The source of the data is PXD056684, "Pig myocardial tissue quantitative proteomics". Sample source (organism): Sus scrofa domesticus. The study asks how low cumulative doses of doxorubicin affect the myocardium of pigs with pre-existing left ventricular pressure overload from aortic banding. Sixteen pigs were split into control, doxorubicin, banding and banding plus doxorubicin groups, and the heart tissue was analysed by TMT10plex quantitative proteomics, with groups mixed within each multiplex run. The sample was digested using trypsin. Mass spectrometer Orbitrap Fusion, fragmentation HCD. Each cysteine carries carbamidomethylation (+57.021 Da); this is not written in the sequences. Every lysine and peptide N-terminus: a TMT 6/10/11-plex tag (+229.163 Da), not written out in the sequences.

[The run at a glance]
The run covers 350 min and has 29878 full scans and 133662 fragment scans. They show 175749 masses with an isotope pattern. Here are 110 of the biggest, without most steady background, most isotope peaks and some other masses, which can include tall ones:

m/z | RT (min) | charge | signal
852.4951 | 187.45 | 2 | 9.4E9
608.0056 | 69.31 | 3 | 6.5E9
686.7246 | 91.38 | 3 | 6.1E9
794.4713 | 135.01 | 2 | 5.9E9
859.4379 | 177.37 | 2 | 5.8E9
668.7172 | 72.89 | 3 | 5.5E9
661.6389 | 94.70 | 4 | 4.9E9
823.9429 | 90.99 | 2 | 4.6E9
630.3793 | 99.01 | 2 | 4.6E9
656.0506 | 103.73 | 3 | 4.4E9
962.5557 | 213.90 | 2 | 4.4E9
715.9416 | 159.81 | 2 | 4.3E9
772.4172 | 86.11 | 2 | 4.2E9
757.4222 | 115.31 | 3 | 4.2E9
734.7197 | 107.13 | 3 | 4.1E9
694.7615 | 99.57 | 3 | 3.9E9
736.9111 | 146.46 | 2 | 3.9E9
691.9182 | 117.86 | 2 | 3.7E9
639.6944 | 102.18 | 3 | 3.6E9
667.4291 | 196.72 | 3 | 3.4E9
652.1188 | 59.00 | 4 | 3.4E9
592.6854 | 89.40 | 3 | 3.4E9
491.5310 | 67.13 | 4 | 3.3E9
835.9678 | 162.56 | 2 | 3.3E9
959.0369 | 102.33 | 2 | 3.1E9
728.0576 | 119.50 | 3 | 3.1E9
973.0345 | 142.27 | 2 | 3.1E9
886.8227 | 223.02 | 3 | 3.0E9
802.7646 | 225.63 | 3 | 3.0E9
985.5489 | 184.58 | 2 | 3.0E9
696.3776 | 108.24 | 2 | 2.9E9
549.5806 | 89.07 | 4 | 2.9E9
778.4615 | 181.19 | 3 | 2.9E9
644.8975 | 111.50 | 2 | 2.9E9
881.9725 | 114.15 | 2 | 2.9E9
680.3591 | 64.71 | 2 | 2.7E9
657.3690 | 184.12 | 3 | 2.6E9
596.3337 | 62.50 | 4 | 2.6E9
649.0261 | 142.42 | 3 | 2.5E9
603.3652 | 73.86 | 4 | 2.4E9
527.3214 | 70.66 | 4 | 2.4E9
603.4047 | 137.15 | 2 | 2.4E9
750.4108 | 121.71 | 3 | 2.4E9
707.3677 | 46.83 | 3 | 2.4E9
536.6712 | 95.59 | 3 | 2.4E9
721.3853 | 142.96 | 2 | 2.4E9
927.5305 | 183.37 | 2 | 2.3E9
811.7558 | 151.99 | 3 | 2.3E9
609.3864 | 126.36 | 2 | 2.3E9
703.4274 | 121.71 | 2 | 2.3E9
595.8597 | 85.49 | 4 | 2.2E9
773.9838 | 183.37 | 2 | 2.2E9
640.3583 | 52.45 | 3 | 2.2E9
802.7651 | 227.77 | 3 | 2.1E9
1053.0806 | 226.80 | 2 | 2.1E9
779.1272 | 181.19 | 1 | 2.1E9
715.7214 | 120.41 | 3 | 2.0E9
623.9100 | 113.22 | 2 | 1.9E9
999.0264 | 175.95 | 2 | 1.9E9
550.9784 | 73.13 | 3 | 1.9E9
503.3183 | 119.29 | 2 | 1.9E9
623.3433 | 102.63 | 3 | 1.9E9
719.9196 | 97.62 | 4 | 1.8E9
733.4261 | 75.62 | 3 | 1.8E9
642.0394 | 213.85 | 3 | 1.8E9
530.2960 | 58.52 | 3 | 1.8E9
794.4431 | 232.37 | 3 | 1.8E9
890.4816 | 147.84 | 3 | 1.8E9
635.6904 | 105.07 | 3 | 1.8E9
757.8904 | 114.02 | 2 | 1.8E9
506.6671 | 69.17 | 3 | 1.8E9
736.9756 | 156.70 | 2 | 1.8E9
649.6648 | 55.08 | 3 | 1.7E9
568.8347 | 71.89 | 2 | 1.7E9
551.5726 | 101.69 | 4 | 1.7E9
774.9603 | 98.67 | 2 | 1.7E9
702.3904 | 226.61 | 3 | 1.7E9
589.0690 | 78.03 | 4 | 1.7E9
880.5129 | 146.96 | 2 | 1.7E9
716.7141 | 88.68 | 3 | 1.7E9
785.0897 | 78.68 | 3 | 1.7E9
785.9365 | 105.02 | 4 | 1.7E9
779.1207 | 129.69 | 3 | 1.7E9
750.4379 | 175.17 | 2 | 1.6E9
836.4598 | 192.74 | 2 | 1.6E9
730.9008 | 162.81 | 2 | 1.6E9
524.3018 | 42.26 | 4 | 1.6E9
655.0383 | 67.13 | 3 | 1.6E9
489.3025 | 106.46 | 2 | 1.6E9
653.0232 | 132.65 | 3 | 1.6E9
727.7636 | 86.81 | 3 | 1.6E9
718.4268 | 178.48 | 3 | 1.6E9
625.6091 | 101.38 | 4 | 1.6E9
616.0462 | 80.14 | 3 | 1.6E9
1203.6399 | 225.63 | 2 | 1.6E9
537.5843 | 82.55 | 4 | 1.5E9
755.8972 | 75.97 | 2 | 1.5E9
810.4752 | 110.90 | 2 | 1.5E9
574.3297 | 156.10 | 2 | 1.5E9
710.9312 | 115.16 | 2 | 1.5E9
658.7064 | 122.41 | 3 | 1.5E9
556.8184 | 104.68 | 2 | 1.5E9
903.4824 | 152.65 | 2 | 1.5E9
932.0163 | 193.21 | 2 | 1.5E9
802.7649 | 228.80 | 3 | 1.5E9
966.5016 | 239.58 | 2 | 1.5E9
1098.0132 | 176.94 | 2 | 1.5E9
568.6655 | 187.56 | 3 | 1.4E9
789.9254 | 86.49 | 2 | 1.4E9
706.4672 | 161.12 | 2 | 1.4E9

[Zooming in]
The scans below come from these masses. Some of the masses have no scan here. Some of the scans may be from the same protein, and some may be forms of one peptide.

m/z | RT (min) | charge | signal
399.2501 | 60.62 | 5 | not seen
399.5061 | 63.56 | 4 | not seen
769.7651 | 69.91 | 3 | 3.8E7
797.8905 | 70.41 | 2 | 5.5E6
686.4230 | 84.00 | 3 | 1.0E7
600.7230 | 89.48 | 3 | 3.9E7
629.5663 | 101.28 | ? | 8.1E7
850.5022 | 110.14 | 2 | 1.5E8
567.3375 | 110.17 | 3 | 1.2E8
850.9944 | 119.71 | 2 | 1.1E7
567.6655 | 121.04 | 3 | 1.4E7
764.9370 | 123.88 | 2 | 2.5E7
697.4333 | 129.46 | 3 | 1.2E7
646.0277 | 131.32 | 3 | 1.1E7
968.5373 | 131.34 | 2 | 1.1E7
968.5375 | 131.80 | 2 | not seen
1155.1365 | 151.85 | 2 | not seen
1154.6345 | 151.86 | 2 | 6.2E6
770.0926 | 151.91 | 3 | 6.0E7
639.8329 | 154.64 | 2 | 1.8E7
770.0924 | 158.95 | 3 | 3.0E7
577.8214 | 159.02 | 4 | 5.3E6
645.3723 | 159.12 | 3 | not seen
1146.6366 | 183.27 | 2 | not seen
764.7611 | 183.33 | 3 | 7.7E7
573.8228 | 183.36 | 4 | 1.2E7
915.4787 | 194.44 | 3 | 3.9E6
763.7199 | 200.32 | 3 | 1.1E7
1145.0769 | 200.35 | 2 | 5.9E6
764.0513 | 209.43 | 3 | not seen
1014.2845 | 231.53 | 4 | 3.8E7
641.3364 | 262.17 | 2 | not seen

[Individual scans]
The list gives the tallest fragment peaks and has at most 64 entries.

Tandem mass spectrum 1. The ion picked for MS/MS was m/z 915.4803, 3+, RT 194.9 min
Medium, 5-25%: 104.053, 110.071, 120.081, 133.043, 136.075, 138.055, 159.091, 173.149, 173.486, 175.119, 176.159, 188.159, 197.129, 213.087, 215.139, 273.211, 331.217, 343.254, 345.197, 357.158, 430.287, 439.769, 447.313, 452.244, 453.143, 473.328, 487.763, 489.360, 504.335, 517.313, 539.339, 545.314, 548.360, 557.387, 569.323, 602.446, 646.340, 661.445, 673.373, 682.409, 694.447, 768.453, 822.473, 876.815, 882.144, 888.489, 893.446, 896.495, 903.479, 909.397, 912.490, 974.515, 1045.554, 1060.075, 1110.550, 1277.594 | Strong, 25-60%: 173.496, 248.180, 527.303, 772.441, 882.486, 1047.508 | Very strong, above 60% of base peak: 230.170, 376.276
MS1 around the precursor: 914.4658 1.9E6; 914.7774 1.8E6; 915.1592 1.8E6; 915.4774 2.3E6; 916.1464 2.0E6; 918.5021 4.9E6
Ranking:
- TTHLITVEGGWPQFGIGAEICAR at M+2 (prob. 30%)
Source protein: Pyruvate dehydrogenase E1 component subunit beta (PDHB, A0A4X1VHD7), if the peptide is right
Matched peaks: 230.170 = tag ion; 120.081 = Imm-F; 175.119 = y1; 110.071 = Imm-H; 439.769 = b6-H2O++; 159.091 = Imm-W; 569.323 = b3; 682.409 = b4; 133.043 = Imm-C(cam); 331.217 = b1

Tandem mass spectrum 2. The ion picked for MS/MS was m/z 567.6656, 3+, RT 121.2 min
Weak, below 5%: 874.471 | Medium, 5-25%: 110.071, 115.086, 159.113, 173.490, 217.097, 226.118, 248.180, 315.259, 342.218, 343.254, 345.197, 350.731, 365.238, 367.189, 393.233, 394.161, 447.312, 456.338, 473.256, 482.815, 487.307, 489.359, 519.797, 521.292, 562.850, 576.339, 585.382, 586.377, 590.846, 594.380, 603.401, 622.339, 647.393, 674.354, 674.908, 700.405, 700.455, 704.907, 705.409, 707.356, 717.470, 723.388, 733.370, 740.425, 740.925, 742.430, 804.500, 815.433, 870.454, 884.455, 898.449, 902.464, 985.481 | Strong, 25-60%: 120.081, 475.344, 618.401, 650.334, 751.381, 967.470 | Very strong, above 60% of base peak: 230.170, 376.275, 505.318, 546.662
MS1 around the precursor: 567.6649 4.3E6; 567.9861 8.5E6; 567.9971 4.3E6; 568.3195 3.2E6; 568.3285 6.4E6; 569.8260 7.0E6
Ranking:
- ILEDN(deam)SVPQVK (prob. 99%)
Source protein: Pyruvate dehydrogenase E1 component subunit beta (PDHB, A0A4X1VHD7)
Matched peaks: 376.275 = y1; 230.170 = tag ion; 475.344 = y2; 700.455 = y4; 902.464 = b6; 884.455 = b6-H2O; 815.433 = b5; 603.401 = y3; 350.731 = y4++; 700.405 = b4; 343.254 = b1; 585.382 = b3; 586.377 = y3-NH3; 342.218 = y4-NH3++; 456.338 = b2; 315.259 = a1; 874.471 = a6

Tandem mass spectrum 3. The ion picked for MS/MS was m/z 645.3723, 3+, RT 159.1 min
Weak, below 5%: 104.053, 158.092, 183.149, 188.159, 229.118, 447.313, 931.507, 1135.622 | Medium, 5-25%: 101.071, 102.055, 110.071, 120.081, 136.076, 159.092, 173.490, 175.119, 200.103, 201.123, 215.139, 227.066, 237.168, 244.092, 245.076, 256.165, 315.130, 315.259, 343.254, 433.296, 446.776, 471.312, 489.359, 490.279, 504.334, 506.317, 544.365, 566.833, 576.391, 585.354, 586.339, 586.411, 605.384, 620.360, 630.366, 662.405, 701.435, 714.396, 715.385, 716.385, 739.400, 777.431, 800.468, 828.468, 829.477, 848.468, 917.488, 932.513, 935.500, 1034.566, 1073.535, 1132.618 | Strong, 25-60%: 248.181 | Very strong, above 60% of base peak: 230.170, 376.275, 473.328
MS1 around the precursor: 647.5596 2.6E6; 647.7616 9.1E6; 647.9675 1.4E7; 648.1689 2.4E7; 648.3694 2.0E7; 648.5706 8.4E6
Ranking:
- IYVGN(deam)ASVAQDIPK (prob. 99%)
Source protein: Dual specificity protein phosphatase (DUSP3, A0A4X1TQI1)
Matched peaks: 473.328 = y2; 230.170 = tag ion; 376.275 = y1; 343.254 = b1; 917.488 = b7-H2O; 935.500 = b7; 777.431 = b5; 136.076 = Imm-Y; 605.384 = b3; 848.468 = b6; 506.317 = b2; 662.405 = b4; 201.123 = internal-DI-CO; 315.130 = internal-AQD; 315.259 = a1; 244.092 = internal-QD; 586.411 = y3; 237.168 = y2++; 1034.566 = b8; 200.103 = internal-AQ; 701.435 = y4; 101.071 = Imm-Q; 229.118 = internal-DI

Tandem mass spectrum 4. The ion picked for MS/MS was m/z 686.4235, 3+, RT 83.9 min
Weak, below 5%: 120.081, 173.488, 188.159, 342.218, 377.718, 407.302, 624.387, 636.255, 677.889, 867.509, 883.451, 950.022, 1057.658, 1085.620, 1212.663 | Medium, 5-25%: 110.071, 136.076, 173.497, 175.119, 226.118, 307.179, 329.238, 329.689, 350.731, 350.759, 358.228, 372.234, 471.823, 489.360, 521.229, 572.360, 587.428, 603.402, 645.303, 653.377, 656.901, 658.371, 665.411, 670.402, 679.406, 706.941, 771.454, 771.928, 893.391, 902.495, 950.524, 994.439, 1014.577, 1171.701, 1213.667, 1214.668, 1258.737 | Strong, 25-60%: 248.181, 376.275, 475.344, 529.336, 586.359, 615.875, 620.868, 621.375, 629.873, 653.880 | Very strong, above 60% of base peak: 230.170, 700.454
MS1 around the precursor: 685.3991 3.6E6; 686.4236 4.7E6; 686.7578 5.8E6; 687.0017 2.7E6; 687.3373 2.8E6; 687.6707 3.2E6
Against scan 2, the neutral mass is about 356.27 Da heavier. Recurring here: scan 2's y1, y2, y3, y4 and y4++. Moved by the same mass: scan 2's b5 to 1171.701 (b6 here), b6 to 1258.737 (b7 here).
Ranking:
- KILEDNSVPQVK (prob. 99%)
Source protein: Pyruvate dehydrogenase E1 component subunit beta (PDHB, A0A4X1VHD7)
Matched peaks: 700.454 = y4; 230.170 = tag ion; 376.275 = y1; 629.873 = b7++; 529.336 = b5++; 586.359 = b6++; 621.375 = b7-H2O++ isotope; 475.344 = y2; 620.868 = b7-H2O++; 350.731 = y4++; 226.118 = internal-PQ; 603.402 = y3; 471.823 = b4++; 670.402 = b8-H2O++; 1258.737 = b7; 350.759 = b2++; 679.406 = b8++; 587.428 = b1; 1171.701 = b6; 407.302 = b3++; 342.218 = y4-NH3++; 1057.658 = b5

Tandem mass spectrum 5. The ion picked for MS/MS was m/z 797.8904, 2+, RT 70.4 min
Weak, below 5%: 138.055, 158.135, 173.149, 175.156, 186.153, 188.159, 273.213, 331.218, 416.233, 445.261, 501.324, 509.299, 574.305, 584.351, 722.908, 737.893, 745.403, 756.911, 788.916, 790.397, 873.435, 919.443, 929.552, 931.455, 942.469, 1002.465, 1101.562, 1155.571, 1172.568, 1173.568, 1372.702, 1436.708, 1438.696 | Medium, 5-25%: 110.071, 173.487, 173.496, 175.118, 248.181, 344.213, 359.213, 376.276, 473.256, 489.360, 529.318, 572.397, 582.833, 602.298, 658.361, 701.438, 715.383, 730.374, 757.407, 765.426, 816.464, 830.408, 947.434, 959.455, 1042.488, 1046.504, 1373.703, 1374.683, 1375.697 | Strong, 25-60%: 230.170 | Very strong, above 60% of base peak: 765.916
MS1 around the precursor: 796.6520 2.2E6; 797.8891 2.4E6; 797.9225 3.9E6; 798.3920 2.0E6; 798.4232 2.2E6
Ranking:
- EGIECEVINM(ox)R (prob. 90%)
Source protein: Pyruvate dehydrogenase E1 component subunit beta (PDHB, A0A4X1VHD7)
Matched peaks: 230.170 = tag ion; 175.118 = y1; 947.434 = b6; 1046.504 = b7; 529.318 = b3; 359.213 = b1; 658.361 = b4; 501.324 = a3; 1002.465 = y8-CH4SO; 584.351 = y5-CH4SO; 416.233 = b2; 331.218 = a1; 1173.568 = y10-CH4SO isotope; 919.443 = a6; 1172.568 = y10-CH4SO
Looks chimeric with: NEEIDEM(ox)IK, charge 2, m/z 797.92; its peaks: 376.276 = y1; 473.256 = b2; 489.360 = y2; 602.298 = b3; 715.383 = b4; 830.408 = b5; 959.455 = b6

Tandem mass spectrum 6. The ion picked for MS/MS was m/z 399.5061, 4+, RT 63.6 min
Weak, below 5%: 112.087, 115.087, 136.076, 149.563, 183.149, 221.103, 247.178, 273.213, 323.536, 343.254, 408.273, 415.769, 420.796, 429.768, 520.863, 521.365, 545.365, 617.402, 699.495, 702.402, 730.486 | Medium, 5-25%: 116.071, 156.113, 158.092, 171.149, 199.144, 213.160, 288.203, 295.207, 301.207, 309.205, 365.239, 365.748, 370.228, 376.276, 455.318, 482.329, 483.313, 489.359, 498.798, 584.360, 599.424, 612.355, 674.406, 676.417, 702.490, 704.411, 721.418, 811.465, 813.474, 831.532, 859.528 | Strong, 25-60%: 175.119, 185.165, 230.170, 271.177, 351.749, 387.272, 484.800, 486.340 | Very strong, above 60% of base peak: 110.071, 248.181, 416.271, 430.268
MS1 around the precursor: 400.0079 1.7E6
Ranking:
- LRQHWKLR (prob. 55%)
Source protein: Mediator of RNA polymerase II transcription subunit 17 (MED17, A0A8D1PCC3), if the peptide is right
Matched peaks: 110.071 = Imm-H; 416.271 = y4++; 175.119 = y1; 484.800 = y5++; 271.177 = y2-NH3; 230.170 = tag ion; 158.092 = y1-NH3; 288.203 = y2; 482.329 = b2-NH3; 599.424 = a3; 831.532 = y4; 343.254 = b1; 112.087 = Imm-R-NH3; 323.536 = y5+++

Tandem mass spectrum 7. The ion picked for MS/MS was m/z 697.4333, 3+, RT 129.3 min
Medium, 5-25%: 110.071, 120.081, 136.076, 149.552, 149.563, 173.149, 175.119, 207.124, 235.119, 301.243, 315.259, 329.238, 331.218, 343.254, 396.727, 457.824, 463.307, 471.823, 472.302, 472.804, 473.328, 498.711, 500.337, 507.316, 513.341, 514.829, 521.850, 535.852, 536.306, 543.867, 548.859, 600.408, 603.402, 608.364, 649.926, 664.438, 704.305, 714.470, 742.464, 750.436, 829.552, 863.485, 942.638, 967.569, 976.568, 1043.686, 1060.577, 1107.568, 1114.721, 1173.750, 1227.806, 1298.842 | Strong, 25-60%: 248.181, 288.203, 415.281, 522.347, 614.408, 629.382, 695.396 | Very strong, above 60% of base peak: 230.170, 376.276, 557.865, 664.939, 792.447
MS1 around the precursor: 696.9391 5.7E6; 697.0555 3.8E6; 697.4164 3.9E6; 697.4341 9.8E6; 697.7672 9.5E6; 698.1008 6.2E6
Ranking: unidentified

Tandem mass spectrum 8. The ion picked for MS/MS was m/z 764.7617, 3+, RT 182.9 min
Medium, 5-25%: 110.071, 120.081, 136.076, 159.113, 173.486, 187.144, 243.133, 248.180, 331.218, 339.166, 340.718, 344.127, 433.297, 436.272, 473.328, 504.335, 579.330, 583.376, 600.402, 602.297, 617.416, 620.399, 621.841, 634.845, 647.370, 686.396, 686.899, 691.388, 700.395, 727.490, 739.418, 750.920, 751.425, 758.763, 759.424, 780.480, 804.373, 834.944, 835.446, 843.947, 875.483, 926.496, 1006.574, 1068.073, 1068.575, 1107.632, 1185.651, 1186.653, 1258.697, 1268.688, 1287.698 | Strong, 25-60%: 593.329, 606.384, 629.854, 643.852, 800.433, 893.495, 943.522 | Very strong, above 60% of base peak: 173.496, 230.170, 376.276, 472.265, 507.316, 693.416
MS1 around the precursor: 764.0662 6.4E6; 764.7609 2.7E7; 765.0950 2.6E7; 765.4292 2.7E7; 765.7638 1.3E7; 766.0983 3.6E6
Ranking:
- TIRPMDIETIEASVMK (prob. 99%)
Source protein: Pyruvate dehydrogenase E1 component subunit beta (PDHB, A0A4X1VHD7)
Matched peaks: 507.316 = y2; 472.265 = b6++; 230.170 = tag ion; 376.276 = y1; 693.416 = y4; 643.852 = b9++; 593.329 = b8++; 893.495 = y6; 800.433 = b12++; 606.384 = y3; 943.522 = b6; 583.376 = b3-NH3; 634.845 = b9-H2O++; 700.395 = b10++; 835.446 = b13-H2O++ isotope; 691.388 = b10-H2O++; 926.496 = b6-NH3; 843.947 = b13++; 834.944 = b13-H2O++; 1006.574 = y7; 344.127 = internal-PMD; 340.718 = b4-NH3++; 758.763 = prec-H2O+++; 1268.688 = b9-H2O; 331.218 = b1; 1107.632 = y8; 600.402 = b3; 243.133 = internal-IE; 875.483 = y6-H2O; 1186.653 = b8 isotope; 1185.651 = b8

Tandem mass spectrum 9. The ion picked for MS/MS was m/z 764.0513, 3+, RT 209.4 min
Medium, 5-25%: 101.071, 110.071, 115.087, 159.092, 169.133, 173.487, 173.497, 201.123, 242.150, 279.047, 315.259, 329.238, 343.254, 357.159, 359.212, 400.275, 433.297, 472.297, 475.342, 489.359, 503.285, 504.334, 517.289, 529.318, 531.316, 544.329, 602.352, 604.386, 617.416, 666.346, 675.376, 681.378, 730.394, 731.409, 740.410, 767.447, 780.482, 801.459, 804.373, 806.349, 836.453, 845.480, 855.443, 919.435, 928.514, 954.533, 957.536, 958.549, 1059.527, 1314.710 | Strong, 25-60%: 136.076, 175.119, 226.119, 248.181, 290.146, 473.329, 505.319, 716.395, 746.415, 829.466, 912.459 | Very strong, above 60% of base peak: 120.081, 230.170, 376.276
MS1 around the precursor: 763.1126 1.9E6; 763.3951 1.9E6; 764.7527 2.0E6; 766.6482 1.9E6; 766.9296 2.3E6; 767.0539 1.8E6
Ranking:
- EIGPNDGFLAQLCQLN(deam)DR (prob. 75%)
- EIGPNDGFLAQLCQ(deam)LNDR (prob. 20%)
Source protein: Dual specificity protein phosphatase (DUSP3, A0A4X1TQI1)
Matched peaks under the best match: 230.170 = tag ion; 120.081 = Imm-F; 912.459 = b7; 175.119 = y1; 290.146 = y2; 529.318 = b3; 1059.527 = b8; 359.212 = b1; 855.443 = b6; 806.349 = y6; 472.297 = b2; 101.071 = Imm-Q; 919.435 = y7; 740.410 = b5

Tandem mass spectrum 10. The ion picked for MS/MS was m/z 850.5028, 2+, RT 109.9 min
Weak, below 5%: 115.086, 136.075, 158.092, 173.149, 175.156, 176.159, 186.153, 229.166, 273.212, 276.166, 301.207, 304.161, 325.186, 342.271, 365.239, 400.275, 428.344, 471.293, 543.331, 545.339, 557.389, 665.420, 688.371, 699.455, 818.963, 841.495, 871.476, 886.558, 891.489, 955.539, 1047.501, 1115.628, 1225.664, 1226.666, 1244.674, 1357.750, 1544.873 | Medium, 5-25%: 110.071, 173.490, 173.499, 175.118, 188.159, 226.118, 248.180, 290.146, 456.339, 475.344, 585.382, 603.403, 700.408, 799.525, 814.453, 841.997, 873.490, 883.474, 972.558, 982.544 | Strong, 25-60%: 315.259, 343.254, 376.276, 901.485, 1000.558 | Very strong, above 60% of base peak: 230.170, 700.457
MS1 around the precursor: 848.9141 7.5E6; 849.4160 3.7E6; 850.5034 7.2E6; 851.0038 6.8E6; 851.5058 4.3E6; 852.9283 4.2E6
Against scan 2, this peptide measures about 0.98 Da lighter. The peaks in common include that scan's b1, b2, b3, b4, y1, y2, y3 and y4. Shifted by that mass: that scan's b5 to 814.453, b6 to 901.485.
Ranking:
- ILEDNSVPQVK (prob. 99%)
Source protein: Pyruvate dehydrogenase E1 component subunit beta (PDHB, A0A4X1VHD7)
Matched peaks: 700.457 = y4; 230.170 = tag ion; 376.276 = y1; 343.254 = b1; 901.485 = b6; 315.259 = a1; 1000.558 = b7; 456.339 = b2; 475.344 = y2; 585.382 = b3; 814.453 = b5; 700.408 = b4; 972.558 = a7; 982.544 = b7-H2O; 883.474 = b6-H2O; 873.490 = a6; 841.997 = prec-NH3++; 226.118 = internal-PQ; 603.403 = y3; 799.525 = y5; 886.558 = y6; 1115.628 = y8; 841.495 = prec-H2O++; 325.186 = internal-VPQ; 1357.750 = y10; 1244.674 = y9; 1226.666 = y9-H2O; 557.389 = a3; 428.344 = a2; 1225.664 = b9

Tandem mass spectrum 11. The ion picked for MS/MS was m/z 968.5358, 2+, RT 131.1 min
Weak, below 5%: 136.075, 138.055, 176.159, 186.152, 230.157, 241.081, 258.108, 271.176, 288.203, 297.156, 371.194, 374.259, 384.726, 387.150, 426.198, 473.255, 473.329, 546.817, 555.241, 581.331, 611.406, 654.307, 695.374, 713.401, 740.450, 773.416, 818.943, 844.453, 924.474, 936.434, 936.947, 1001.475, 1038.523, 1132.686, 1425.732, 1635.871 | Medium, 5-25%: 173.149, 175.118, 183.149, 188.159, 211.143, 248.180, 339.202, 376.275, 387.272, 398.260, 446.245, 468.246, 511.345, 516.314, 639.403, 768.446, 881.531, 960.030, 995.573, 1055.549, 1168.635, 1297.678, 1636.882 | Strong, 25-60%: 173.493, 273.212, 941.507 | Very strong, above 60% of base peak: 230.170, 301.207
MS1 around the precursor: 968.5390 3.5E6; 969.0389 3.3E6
Ranking:
- APLQELNPAQEEVLR (prob. 99%)
Source protein: 4-hydroxy-2-oxoglutarate aldolase, mitochondrial (HOGA1, F1S8X9)
Matched peaks: 230.170 = tag ion; 301.207 = b1; 273.212 = a1; 941.507 = y8; 995.573 = b7; 175.118 = y1; 768.446 = b5; 1055.549 = y9; 1168.635 = y10; 639.403 = b4; 516.314 = y4; 881.531 = b6; 468.246 = internal-PLQE; 387.272 = y3; 398.260 = b2; 511.345 = b3; 183.149 = internal-PL-CO; 339.202 = internal-PLQ; 960.030 = prec-NH3++; 1297.678 = y11; 211.143 = internal-PL; 297.156 = internal-PAQ; 258.108 = internal-QE; 555.241 = internal-PAQEE; 1038.523 = y9-NH3; 654.307 = internal-PAQEEV; 611.406 = a4; 773.416 = y6; 695.374 = internal-PLQELN; 924.474 = y8-NH3; 844.453 = y7; 1635.871 = y14; 740.450 = a5; 581.331 = internal-PLQEL; 1425.732 = y12; 271.176 = y2-NH3; 371.194 = internal-LQE; 288.203 = y2; 426.198 = internal-PAQE; 387.150 = internal-QEE

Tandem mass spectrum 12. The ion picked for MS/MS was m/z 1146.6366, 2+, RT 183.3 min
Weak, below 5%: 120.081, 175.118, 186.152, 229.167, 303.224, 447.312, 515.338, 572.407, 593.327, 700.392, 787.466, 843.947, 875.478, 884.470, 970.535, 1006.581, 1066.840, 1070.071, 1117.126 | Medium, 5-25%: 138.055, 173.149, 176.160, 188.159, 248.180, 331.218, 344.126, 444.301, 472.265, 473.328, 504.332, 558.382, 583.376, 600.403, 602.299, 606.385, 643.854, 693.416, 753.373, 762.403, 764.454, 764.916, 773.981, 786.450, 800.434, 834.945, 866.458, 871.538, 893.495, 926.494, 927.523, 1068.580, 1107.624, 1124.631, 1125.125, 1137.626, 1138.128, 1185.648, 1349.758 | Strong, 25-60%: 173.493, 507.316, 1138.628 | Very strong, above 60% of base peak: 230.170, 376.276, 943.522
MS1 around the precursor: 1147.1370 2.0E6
The same neutral mass as scan 8, at another charge and at about the same time. Recurring here: scan 8's b13++, y1, y2, y3, y4, y6, y7 and y8.
Ranking:
- TIRPMDIETIEASVMK (prob. 99%)
Source protein: Pyruvate dehydrogenase E1 component subunit beta (PDHB, A0A4X1VHD7)
Matched peaks: 230.170 = tag ion; 943.522 = b6; 376.276 = y1; 507.316 = y2; 1138.628 = prec-NH3++ isotope; 764.454 = y5; 1138.128 = prec-NH3++; 606.385 = y3; 693.416 = y4; 764.916 = b11++; 600.403 = b3; 926.494 = b6-NH3; 1349.758 = y10; 331.218 = b1; 583.376 = b3-NH3; 1107.624 = y8; 893.495 = y6; 834.945 = b13-H2O++; 1137.626 = prec-H2O++; 800.434 = b12++; 643.854 = b9++; 444.301 = b2; 1185.648 = b8; 344.126 = internal-PMD; 843.947 = b13++; 1006.581 = y7; 875.478 = y6-H2O; 700.392 = b10++; 572.407 = a3; 303.224 = a1; 593.327 = b8++

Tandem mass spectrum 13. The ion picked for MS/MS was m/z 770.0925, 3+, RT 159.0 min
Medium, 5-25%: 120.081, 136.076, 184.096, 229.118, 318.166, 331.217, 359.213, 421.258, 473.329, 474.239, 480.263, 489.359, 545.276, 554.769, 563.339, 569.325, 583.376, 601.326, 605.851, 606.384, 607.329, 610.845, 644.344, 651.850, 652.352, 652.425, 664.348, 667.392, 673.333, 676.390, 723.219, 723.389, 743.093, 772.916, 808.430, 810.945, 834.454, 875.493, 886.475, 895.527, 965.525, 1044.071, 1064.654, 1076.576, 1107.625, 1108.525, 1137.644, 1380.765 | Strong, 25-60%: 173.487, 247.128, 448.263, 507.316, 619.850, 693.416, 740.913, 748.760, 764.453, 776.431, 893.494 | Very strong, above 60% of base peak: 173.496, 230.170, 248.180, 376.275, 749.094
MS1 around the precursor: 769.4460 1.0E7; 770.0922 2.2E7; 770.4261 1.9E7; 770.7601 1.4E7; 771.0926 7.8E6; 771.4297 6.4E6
Against scan 8, the neutral mass is about 15.99 Da heavier. Recurring here: scan 8's b1, y1, y2, y3, y4, y6 and y8. Moved by the same mass, divided by the ion's charge: scan 8's b6++ to 480.263, b8++ to 601.326, b9++ to 651.850, b12++ to 808.430.
Ranking:
- TIRPM(ox)DIETIEASVMK (prob. 99%)
Source protein: Pyruvate dehydrogenase E1 component subunit beta (PDHB, A0A4X1VHD7)
Matched peaks: 230.170 = tag ion; 376.275 = y1; 749.094 = prec-CH4SO+++ isotope; 507.316 = y2; 748.760 = prec-CH4SO+++; 693.416 = y4; 764.453 = y5; 893.494 = y6; 606.384 = y3; 480.263 = b6++; 652.352 = b9++ isotope; 772.916 = b11++; 651.850 = b9++; 1107.625 = y8; 583.376 = b3-NH3; 676.390 = y4-NH3; 601.326 = b8++; 808.430 = b12++; 1137.644 = b8-CH4SO; 331.217 = b1
Looks chimeric with: EDAVLEYLK, charge 2, m/z 769.45; its peaks: 474.239 = b2; 489.359 = y2; 545.276 = b3; 644.344 = b4; 652.425 = y3; 886.475 = b6; 1064.654 = y7

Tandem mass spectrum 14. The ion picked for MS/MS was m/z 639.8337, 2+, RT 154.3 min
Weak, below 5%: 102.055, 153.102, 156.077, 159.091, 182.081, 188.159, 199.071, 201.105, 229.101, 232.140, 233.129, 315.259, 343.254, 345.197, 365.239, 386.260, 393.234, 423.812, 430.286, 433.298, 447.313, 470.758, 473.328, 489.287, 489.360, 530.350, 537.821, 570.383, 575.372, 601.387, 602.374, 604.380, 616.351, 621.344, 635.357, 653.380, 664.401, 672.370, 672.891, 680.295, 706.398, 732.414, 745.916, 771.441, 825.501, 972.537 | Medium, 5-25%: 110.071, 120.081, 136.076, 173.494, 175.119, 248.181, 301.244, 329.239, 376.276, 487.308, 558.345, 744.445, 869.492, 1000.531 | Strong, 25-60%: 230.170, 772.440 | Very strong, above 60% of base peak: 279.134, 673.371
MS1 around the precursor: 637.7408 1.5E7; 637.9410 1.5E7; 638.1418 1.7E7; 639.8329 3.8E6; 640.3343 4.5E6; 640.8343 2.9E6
Ranking:
- VTGADVPMPY (prob. 99%)
Source protein: Pyruvate dehydrogenase E1 component subunit beta (PDHB, A0A4X1VHD7)
Matched peaks: 673.371 = b5; 279.134 = y2; 772.440 = b6; 230.170 = tag ion; 869.492 = b7; 329.239 = b1; 558.345 = b4; 136.076 = Imm-Y; 487.308 = b3; 301.244 = a1; 744.445 = a6; 1000.531 = b8; 430.286 = b2; 201.105 = internal-PM-CO; 972.537 = a8; 530.350 = a4; 182.081 = y1; 229.101 = internal-PM

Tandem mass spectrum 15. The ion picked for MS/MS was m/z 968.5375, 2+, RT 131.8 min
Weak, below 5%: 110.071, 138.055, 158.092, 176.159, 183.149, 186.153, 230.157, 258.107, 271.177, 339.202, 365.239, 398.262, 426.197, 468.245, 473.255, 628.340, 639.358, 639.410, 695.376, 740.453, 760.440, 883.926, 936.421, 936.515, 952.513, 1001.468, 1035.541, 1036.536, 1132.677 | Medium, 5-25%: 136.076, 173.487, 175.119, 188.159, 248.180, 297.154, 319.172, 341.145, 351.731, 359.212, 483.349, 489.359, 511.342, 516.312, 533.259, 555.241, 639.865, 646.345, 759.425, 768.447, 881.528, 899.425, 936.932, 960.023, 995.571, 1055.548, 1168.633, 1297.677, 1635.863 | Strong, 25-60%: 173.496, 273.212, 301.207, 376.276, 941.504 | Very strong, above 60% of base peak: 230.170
Same precursor as scan 11. Shared peaks include that scan's b7, y1, y4, y8, y9, y10, y11 and y14.
Ranking:
- APLQELNPAQEEVLR (prob. 99%)
Source protein: 4-hydroxy-2-oxoglutarate aldolase, mitochondrial (HOGA1, F1S8X9)
Matched peaks: 230.170 = tag ion; 301.207 = b1; 273.212 = a1; 941.504 = y8; 175.119 = y1; 995.571 = b7; 768.447 = b5; 1055.548 = y9; 1635.863 = y14; 1168.633 = y10; 960.023 = prec-NH3++; 1297.677 = y11; 297.154 = internal-PAQ; 555.241 = internal-PAQEE; 483.349 = a3; 881.528 = b6; 516.312 = y4; 511.342 = b3; 695.376 = internal-PLQELN; 639.410 = b4; 468.245 = internal-PLQE; 398.262 = b2; 740.453 = a5; 339.202 = internal-PLQ; 426.197 = internal-PAQE; 271.177 = y2-NH3; 158.092 = y1-NH3

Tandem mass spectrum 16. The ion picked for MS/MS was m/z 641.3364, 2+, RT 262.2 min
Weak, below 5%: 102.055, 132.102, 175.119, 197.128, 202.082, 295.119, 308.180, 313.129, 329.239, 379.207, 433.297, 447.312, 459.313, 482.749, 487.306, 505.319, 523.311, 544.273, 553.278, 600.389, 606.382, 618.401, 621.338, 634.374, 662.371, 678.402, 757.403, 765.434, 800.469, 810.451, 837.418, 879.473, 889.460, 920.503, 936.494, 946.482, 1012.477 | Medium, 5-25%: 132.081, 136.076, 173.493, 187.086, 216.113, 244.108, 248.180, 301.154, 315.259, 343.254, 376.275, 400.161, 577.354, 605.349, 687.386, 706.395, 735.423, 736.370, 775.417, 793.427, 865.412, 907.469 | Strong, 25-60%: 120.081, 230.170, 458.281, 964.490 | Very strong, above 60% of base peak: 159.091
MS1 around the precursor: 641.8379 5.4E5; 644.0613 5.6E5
Ranking:
- LDFTSNGWL (prob. 99%)
Source protein: 4-hydroxy-2-oxoglutarate aldolase, mitochondrial (HOGA1, F1S8X9)
Matched peaks: 159.091 = Imm-W; 458.281 = b2; 230.170 = tag ion; 964.490 = b7; 120.081 = Imm-F; 605.349 = b3; 907.469 = b6; 706.395 = b4; 343.254 = b1; 793.427 = b5; 775.417 = b5-H2O; 315.259 = a1; 577.354 = a3; 244.108 = internal-GW; 216.113 = internal-GW-CO; 879.473 = a6; 889.460 = b6-H2O; 936.494 = a7; 946.482 = b7-H2O; 765.434 = a5; 678.402 = a4; 202.082 = internal-SN; 132.102 = y1

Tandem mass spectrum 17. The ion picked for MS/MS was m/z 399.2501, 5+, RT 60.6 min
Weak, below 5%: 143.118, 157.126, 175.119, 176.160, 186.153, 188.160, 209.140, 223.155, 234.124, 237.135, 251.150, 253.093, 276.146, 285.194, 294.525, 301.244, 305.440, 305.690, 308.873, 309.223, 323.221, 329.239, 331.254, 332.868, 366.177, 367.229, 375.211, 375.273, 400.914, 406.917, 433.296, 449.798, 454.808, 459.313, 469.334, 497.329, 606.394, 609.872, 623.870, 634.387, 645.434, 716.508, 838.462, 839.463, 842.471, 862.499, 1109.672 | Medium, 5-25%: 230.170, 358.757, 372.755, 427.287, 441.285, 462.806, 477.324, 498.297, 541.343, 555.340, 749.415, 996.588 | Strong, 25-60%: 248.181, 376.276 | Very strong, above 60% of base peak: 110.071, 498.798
Ranking: unidentified

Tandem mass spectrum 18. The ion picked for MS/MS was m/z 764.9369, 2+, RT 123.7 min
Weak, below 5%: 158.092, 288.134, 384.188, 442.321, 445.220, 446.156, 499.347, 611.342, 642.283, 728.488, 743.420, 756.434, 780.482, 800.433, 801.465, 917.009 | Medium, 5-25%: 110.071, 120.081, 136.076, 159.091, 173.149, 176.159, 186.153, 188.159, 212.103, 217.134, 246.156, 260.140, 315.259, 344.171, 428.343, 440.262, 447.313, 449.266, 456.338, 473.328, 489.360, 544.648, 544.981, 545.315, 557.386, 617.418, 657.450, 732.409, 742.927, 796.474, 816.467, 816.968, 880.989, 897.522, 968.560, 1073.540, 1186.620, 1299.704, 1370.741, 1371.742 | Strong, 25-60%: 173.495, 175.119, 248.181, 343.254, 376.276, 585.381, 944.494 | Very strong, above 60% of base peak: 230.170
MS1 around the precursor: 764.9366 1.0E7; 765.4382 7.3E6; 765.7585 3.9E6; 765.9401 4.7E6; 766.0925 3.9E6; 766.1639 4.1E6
Ranking:
- LIEPNTAVTWR (prob. 99%)
Source protein: 4-hydroxy-2-oxoglutarate aldolase, mitochondrial (HOGA1, F1S8X9)
Matched peaks: 230.170 = tag ion; 944.494 = y8; 343.254 = b1; 585.381 = b3; 175.119 = y1; 315.259 = a1; 456.338 = b2; 1186.620 = y10; 1073.540 = y9; 968.560 = b7; 159.091 = Imm-W; 344.171 = y2-NH3; 557.386 = a3; 796.474 = b5; 428.343 = a2; 897.522 = b6; 445.220 = y3-NH3; 158.092 = y1-NH3; 384.188 = internal-PNTA

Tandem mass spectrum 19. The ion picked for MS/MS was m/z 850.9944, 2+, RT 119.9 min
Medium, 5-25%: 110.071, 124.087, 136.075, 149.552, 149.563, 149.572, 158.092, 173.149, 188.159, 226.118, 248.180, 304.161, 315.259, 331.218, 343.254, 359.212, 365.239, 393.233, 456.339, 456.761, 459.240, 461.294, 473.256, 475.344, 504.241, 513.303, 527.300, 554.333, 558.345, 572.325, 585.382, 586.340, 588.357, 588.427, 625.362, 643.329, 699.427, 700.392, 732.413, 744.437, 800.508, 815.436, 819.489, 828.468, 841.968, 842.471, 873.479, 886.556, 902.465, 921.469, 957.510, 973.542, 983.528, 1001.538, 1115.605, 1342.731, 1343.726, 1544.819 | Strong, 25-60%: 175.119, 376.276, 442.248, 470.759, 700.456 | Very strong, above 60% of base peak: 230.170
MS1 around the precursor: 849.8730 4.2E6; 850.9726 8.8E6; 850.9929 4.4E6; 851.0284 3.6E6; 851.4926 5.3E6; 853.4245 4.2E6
The same neutral mass as scan 2, in a different charge state. Recurring here: that scan's b1, b2, b3, b5, b6, y1, y2 and y4.
Ranking:
- ILEDN(deam)SVPQVK (prob. 98%)
Source protein: Pyruvate dehydrogenase E1 component subunit beta (PDHB, A0A4X1VHD7)
Matched peaks: 230.170 = tag ion; 376.276 = y1; 700.456 = y4; 343.254 = b1; 902.465 = b6; 815.436 = b5; 1001.538 = b7; 315.259 = a1; 475.344 = y2; 456.339 = b2; 983.528 = b7-H2O; 973.542 = a7; 886.556 = y6; 585.382 = b3

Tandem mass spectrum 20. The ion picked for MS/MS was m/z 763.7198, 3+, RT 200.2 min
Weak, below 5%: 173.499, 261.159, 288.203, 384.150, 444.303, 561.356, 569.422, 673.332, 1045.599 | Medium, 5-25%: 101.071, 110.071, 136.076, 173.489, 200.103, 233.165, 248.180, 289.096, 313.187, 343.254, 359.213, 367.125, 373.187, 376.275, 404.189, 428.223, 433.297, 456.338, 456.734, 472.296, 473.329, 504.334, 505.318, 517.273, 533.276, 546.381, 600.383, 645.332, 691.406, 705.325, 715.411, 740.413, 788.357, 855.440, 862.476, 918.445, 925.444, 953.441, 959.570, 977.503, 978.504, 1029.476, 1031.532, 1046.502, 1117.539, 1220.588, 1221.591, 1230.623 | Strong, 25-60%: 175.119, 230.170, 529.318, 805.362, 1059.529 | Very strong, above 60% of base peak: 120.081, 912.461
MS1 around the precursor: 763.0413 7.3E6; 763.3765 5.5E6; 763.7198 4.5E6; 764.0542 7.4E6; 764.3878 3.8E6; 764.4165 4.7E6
Ranking:
- EIGPNDGFLAQLCQLNDR (prob. 99%)
Source protein: Dual specificity protein phosphatase (DUSP3, A0A4X1TQI1)
Matched peaks: 120.081 = Imm-F; 912.461 = b7; 230.170 = tag ion; 805.362 = y6; 175.119 = y1; 1059.529 = b8; 529.318 = b3; 918.445 = y7; 472.296 = b2; 1117.539 = y9; 855.440 = b6; 1046.502 = y8; 359.213 = b1; 1031.532 = a8; 233.165 = internal-FL-CO; 645.332 = y5; 517.273 = y4; 404.189 = y3; 1029.476 = y8-NH3; 289.096 = internal-CQ; 740.413 = b5; 101.071 = Imm-Q; 200.103 = internal-AQ; 313.187 = internal-LAQ; 1230.623 = y10; 261.159 = internal-FL; 444.303 = a2; 384.150 = internal-GPND

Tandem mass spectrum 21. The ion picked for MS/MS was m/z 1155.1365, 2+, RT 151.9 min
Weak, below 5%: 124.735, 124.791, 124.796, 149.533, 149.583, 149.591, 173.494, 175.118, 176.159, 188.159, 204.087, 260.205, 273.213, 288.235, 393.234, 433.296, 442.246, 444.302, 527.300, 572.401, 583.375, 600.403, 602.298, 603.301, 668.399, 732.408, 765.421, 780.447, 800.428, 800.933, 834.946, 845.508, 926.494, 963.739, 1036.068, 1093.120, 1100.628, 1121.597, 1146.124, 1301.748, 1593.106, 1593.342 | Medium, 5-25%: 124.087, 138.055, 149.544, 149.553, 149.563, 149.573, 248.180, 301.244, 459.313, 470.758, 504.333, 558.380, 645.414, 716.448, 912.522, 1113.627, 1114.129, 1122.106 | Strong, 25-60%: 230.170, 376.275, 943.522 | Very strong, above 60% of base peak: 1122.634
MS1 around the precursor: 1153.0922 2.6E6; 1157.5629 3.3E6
Ranking:
- TIRPMDIETIEASVM(ox)K at M+1 (prob. 80%)
Source protein: Pyruvate dehydrogenase E1 component subunit beta (PDHB, A0A4X1VHD7), if the peptide is right
Matched peaks: 1122.634 = prec-CH4SO++; 230.170 = tag ion; 376.275 = y1; 943.522 = b6; 459.313 = y2-CH4SO; 558.380 = y3-CH4SO; 645.414 = y4-CH4SO; 716.448 = y5-CH4SO; 600.403 = b3; 1146.124 = prec-NH3++; 926.494 = b6-NH3; 583.375 = b3-NH3; 1301.748 = y10-CH4SO; 800.933 = b12++ isotope; 780.447 = y5; 800.428 = b12++; 834.946 = b13-H2O++; 444.302 = b2

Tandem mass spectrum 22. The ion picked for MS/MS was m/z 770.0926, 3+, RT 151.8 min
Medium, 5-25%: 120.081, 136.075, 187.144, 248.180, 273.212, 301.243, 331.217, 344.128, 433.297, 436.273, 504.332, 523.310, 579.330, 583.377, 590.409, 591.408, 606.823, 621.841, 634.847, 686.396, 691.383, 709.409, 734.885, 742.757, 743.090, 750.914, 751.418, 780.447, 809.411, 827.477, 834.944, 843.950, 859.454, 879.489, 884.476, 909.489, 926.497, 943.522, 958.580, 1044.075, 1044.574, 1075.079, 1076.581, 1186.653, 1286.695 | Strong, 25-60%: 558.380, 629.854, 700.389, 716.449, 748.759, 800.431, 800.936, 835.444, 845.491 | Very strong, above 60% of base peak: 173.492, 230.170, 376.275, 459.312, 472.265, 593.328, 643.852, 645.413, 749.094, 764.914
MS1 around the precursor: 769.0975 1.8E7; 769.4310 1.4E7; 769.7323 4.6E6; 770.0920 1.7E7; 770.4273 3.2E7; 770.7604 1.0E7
Relative to scan 8, this peptide measures about 15.99 Da heavier. Recurring here: scan 8's b6, b6++, b8++, b9++, b10++, b12++, b13++ and y1. Moved by the same mass: scan 8's y2 to 523.310, y4 to 709.409, y6 to 909.489.
Ranking:
- TIRPMDIETIEASVM(ox)K (prob. 99%)
Source protein: Pyruvate dehydrogenase E1 component subunit beta (PDHB, A0A4X1VHD7)
Matched peaks: 764.914 = b11++; 472.265 = b6++; 459.312 = y2-CH4SO; 230.170 = tag ion; 643.852 = b9++; 376.275 = y1; 749.094 = prec-CH4SO+++ isotope; 645.413 = y4-CH4SO; 593.328 = b8++; 716.449 = y5-CH4SO; 748.759 = prec-CH4SO+++; 800.936 = b12++ isotope; 845.491 = y6-CH4SO; 558.380 = y3-CH4SO; 800.431 = b12++; 700.389 = b10++; 835.444 = b13-H2O++ isotope; 943.522 = b6; 634.847 = b9-H2O++; 843.950 = b13++; 834.944 = b13-H2O++; 523.310 = y2; 926.497 = b6-NH3; 583.377 = b3-NH3; 691.383 = b10-H2O++; 709.409 = y4; 1286.695 = b9; 344.128 = internal-PMD; 780.447 = y5; 331.217 = b1; 884.476 = b14-H2O++; 958.580 = y7-CH4SO; 909.489 = y6

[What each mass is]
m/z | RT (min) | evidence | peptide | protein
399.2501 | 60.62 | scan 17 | unassigned | -
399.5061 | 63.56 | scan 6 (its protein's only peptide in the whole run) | LRQHWKLR (uncertain) | MED17, if the peptide is right (rests on one peptide)
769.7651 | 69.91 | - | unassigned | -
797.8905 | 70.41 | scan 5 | EGIECEVINM(ox)R | PDHB
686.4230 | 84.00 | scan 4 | KILEDNSVPQVK | PDHB
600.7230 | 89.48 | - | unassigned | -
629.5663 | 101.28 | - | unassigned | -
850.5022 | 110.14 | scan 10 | ILEDNSVPQVK | PDHB
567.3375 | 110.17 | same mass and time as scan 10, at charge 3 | ILEDNSVPQVK | PDHB
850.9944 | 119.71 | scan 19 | ILEDN(deam)SVPQVK | PDHB
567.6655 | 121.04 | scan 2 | ILEDN(deam)SVPQVK | PDHB
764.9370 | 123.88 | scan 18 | LIEPNTAVTWR | HOGA1
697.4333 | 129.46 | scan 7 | unassigned | -
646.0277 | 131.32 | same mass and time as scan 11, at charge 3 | APLQELNPAQEEVLR | HOGA1
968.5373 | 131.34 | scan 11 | APLQELNPAQEEVLR | HOGA1
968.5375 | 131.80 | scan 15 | APLQELNPAQEEVLR | HOGA1
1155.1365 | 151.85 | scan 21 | TIRPMDIETIEASVM(ox)K at M+1 (uncertain) | PDHB, if the peptide is right
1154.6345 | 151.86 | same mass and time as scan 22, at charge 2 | TIRPMDIETIEASVM(ox)K | PDHB
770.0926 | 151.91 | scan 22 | TIRPMDIETIEASVM(ox)K | PDHB
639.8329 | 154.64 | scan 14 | VTGADVPMPY | PDHB
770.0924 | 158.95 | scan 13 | TIRPM(ox)DIETIEASVMK | PDHB
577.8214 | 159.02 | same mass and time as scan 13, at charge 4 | TIRPM(ox)DIETIEASVMK | PDHB
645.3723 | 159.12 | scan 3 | IYVGN(deam)ASVAQDIPK | DUSP3
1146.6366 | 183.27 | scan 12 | TIRPMDIETIEASVMK | PDHB
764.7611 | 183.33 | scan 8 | TIRPMDIETIEASVMK | PDHB
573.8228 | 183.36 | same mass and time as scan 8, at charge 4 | TIRPMDIETIEASVMK | PDHB
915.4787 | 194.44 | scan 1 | TTHLITVEGGWPQFGIGAEICAR at M+2 (only a guess) | PDHB, if the peptide is right
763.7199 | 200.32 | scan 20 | EIGPNDGFLAQLCQLNDR | DUSP3
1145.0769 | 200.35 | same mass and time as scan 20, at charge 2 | EIGPNDGFLAQLCQLNDR | DUSP3
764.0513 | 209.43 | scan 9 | EIGPNDGFLAQLCQLN(deam)DR (site uncertain) | DUSP3
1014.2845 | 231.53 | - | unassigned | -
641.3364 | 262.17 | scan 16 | LDFTSNGWL | HOGA1

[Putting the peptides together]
- Scans 2, 4, 5, 8, 10, 12, 13, 14, 19 and 22: 5 peptides of Pyruvate dehydrogenase E1 component subunit beta (PDHB, A0A4X1VHD7). These scans cover residues 261-287, 327-336 and 338-349 of its 361 residues. Scans 1 and 21 may belong here too.
- Scans 3, 9 and 20: 2 peptides of Dual specificity protein phosphatase (DUSP3, A0A4X1TQI1). These scans cover residues 37-50 and 159-176 of its 185 residues.
- Scans 11, 15, 16 and 18: 3 peptides of 4-hydroxy-2-oxoglutarate aldolase, mitochondrial (HOGA1, F1S8X9). These scans cover residues 289-299 and 321-344 of its 344 residues.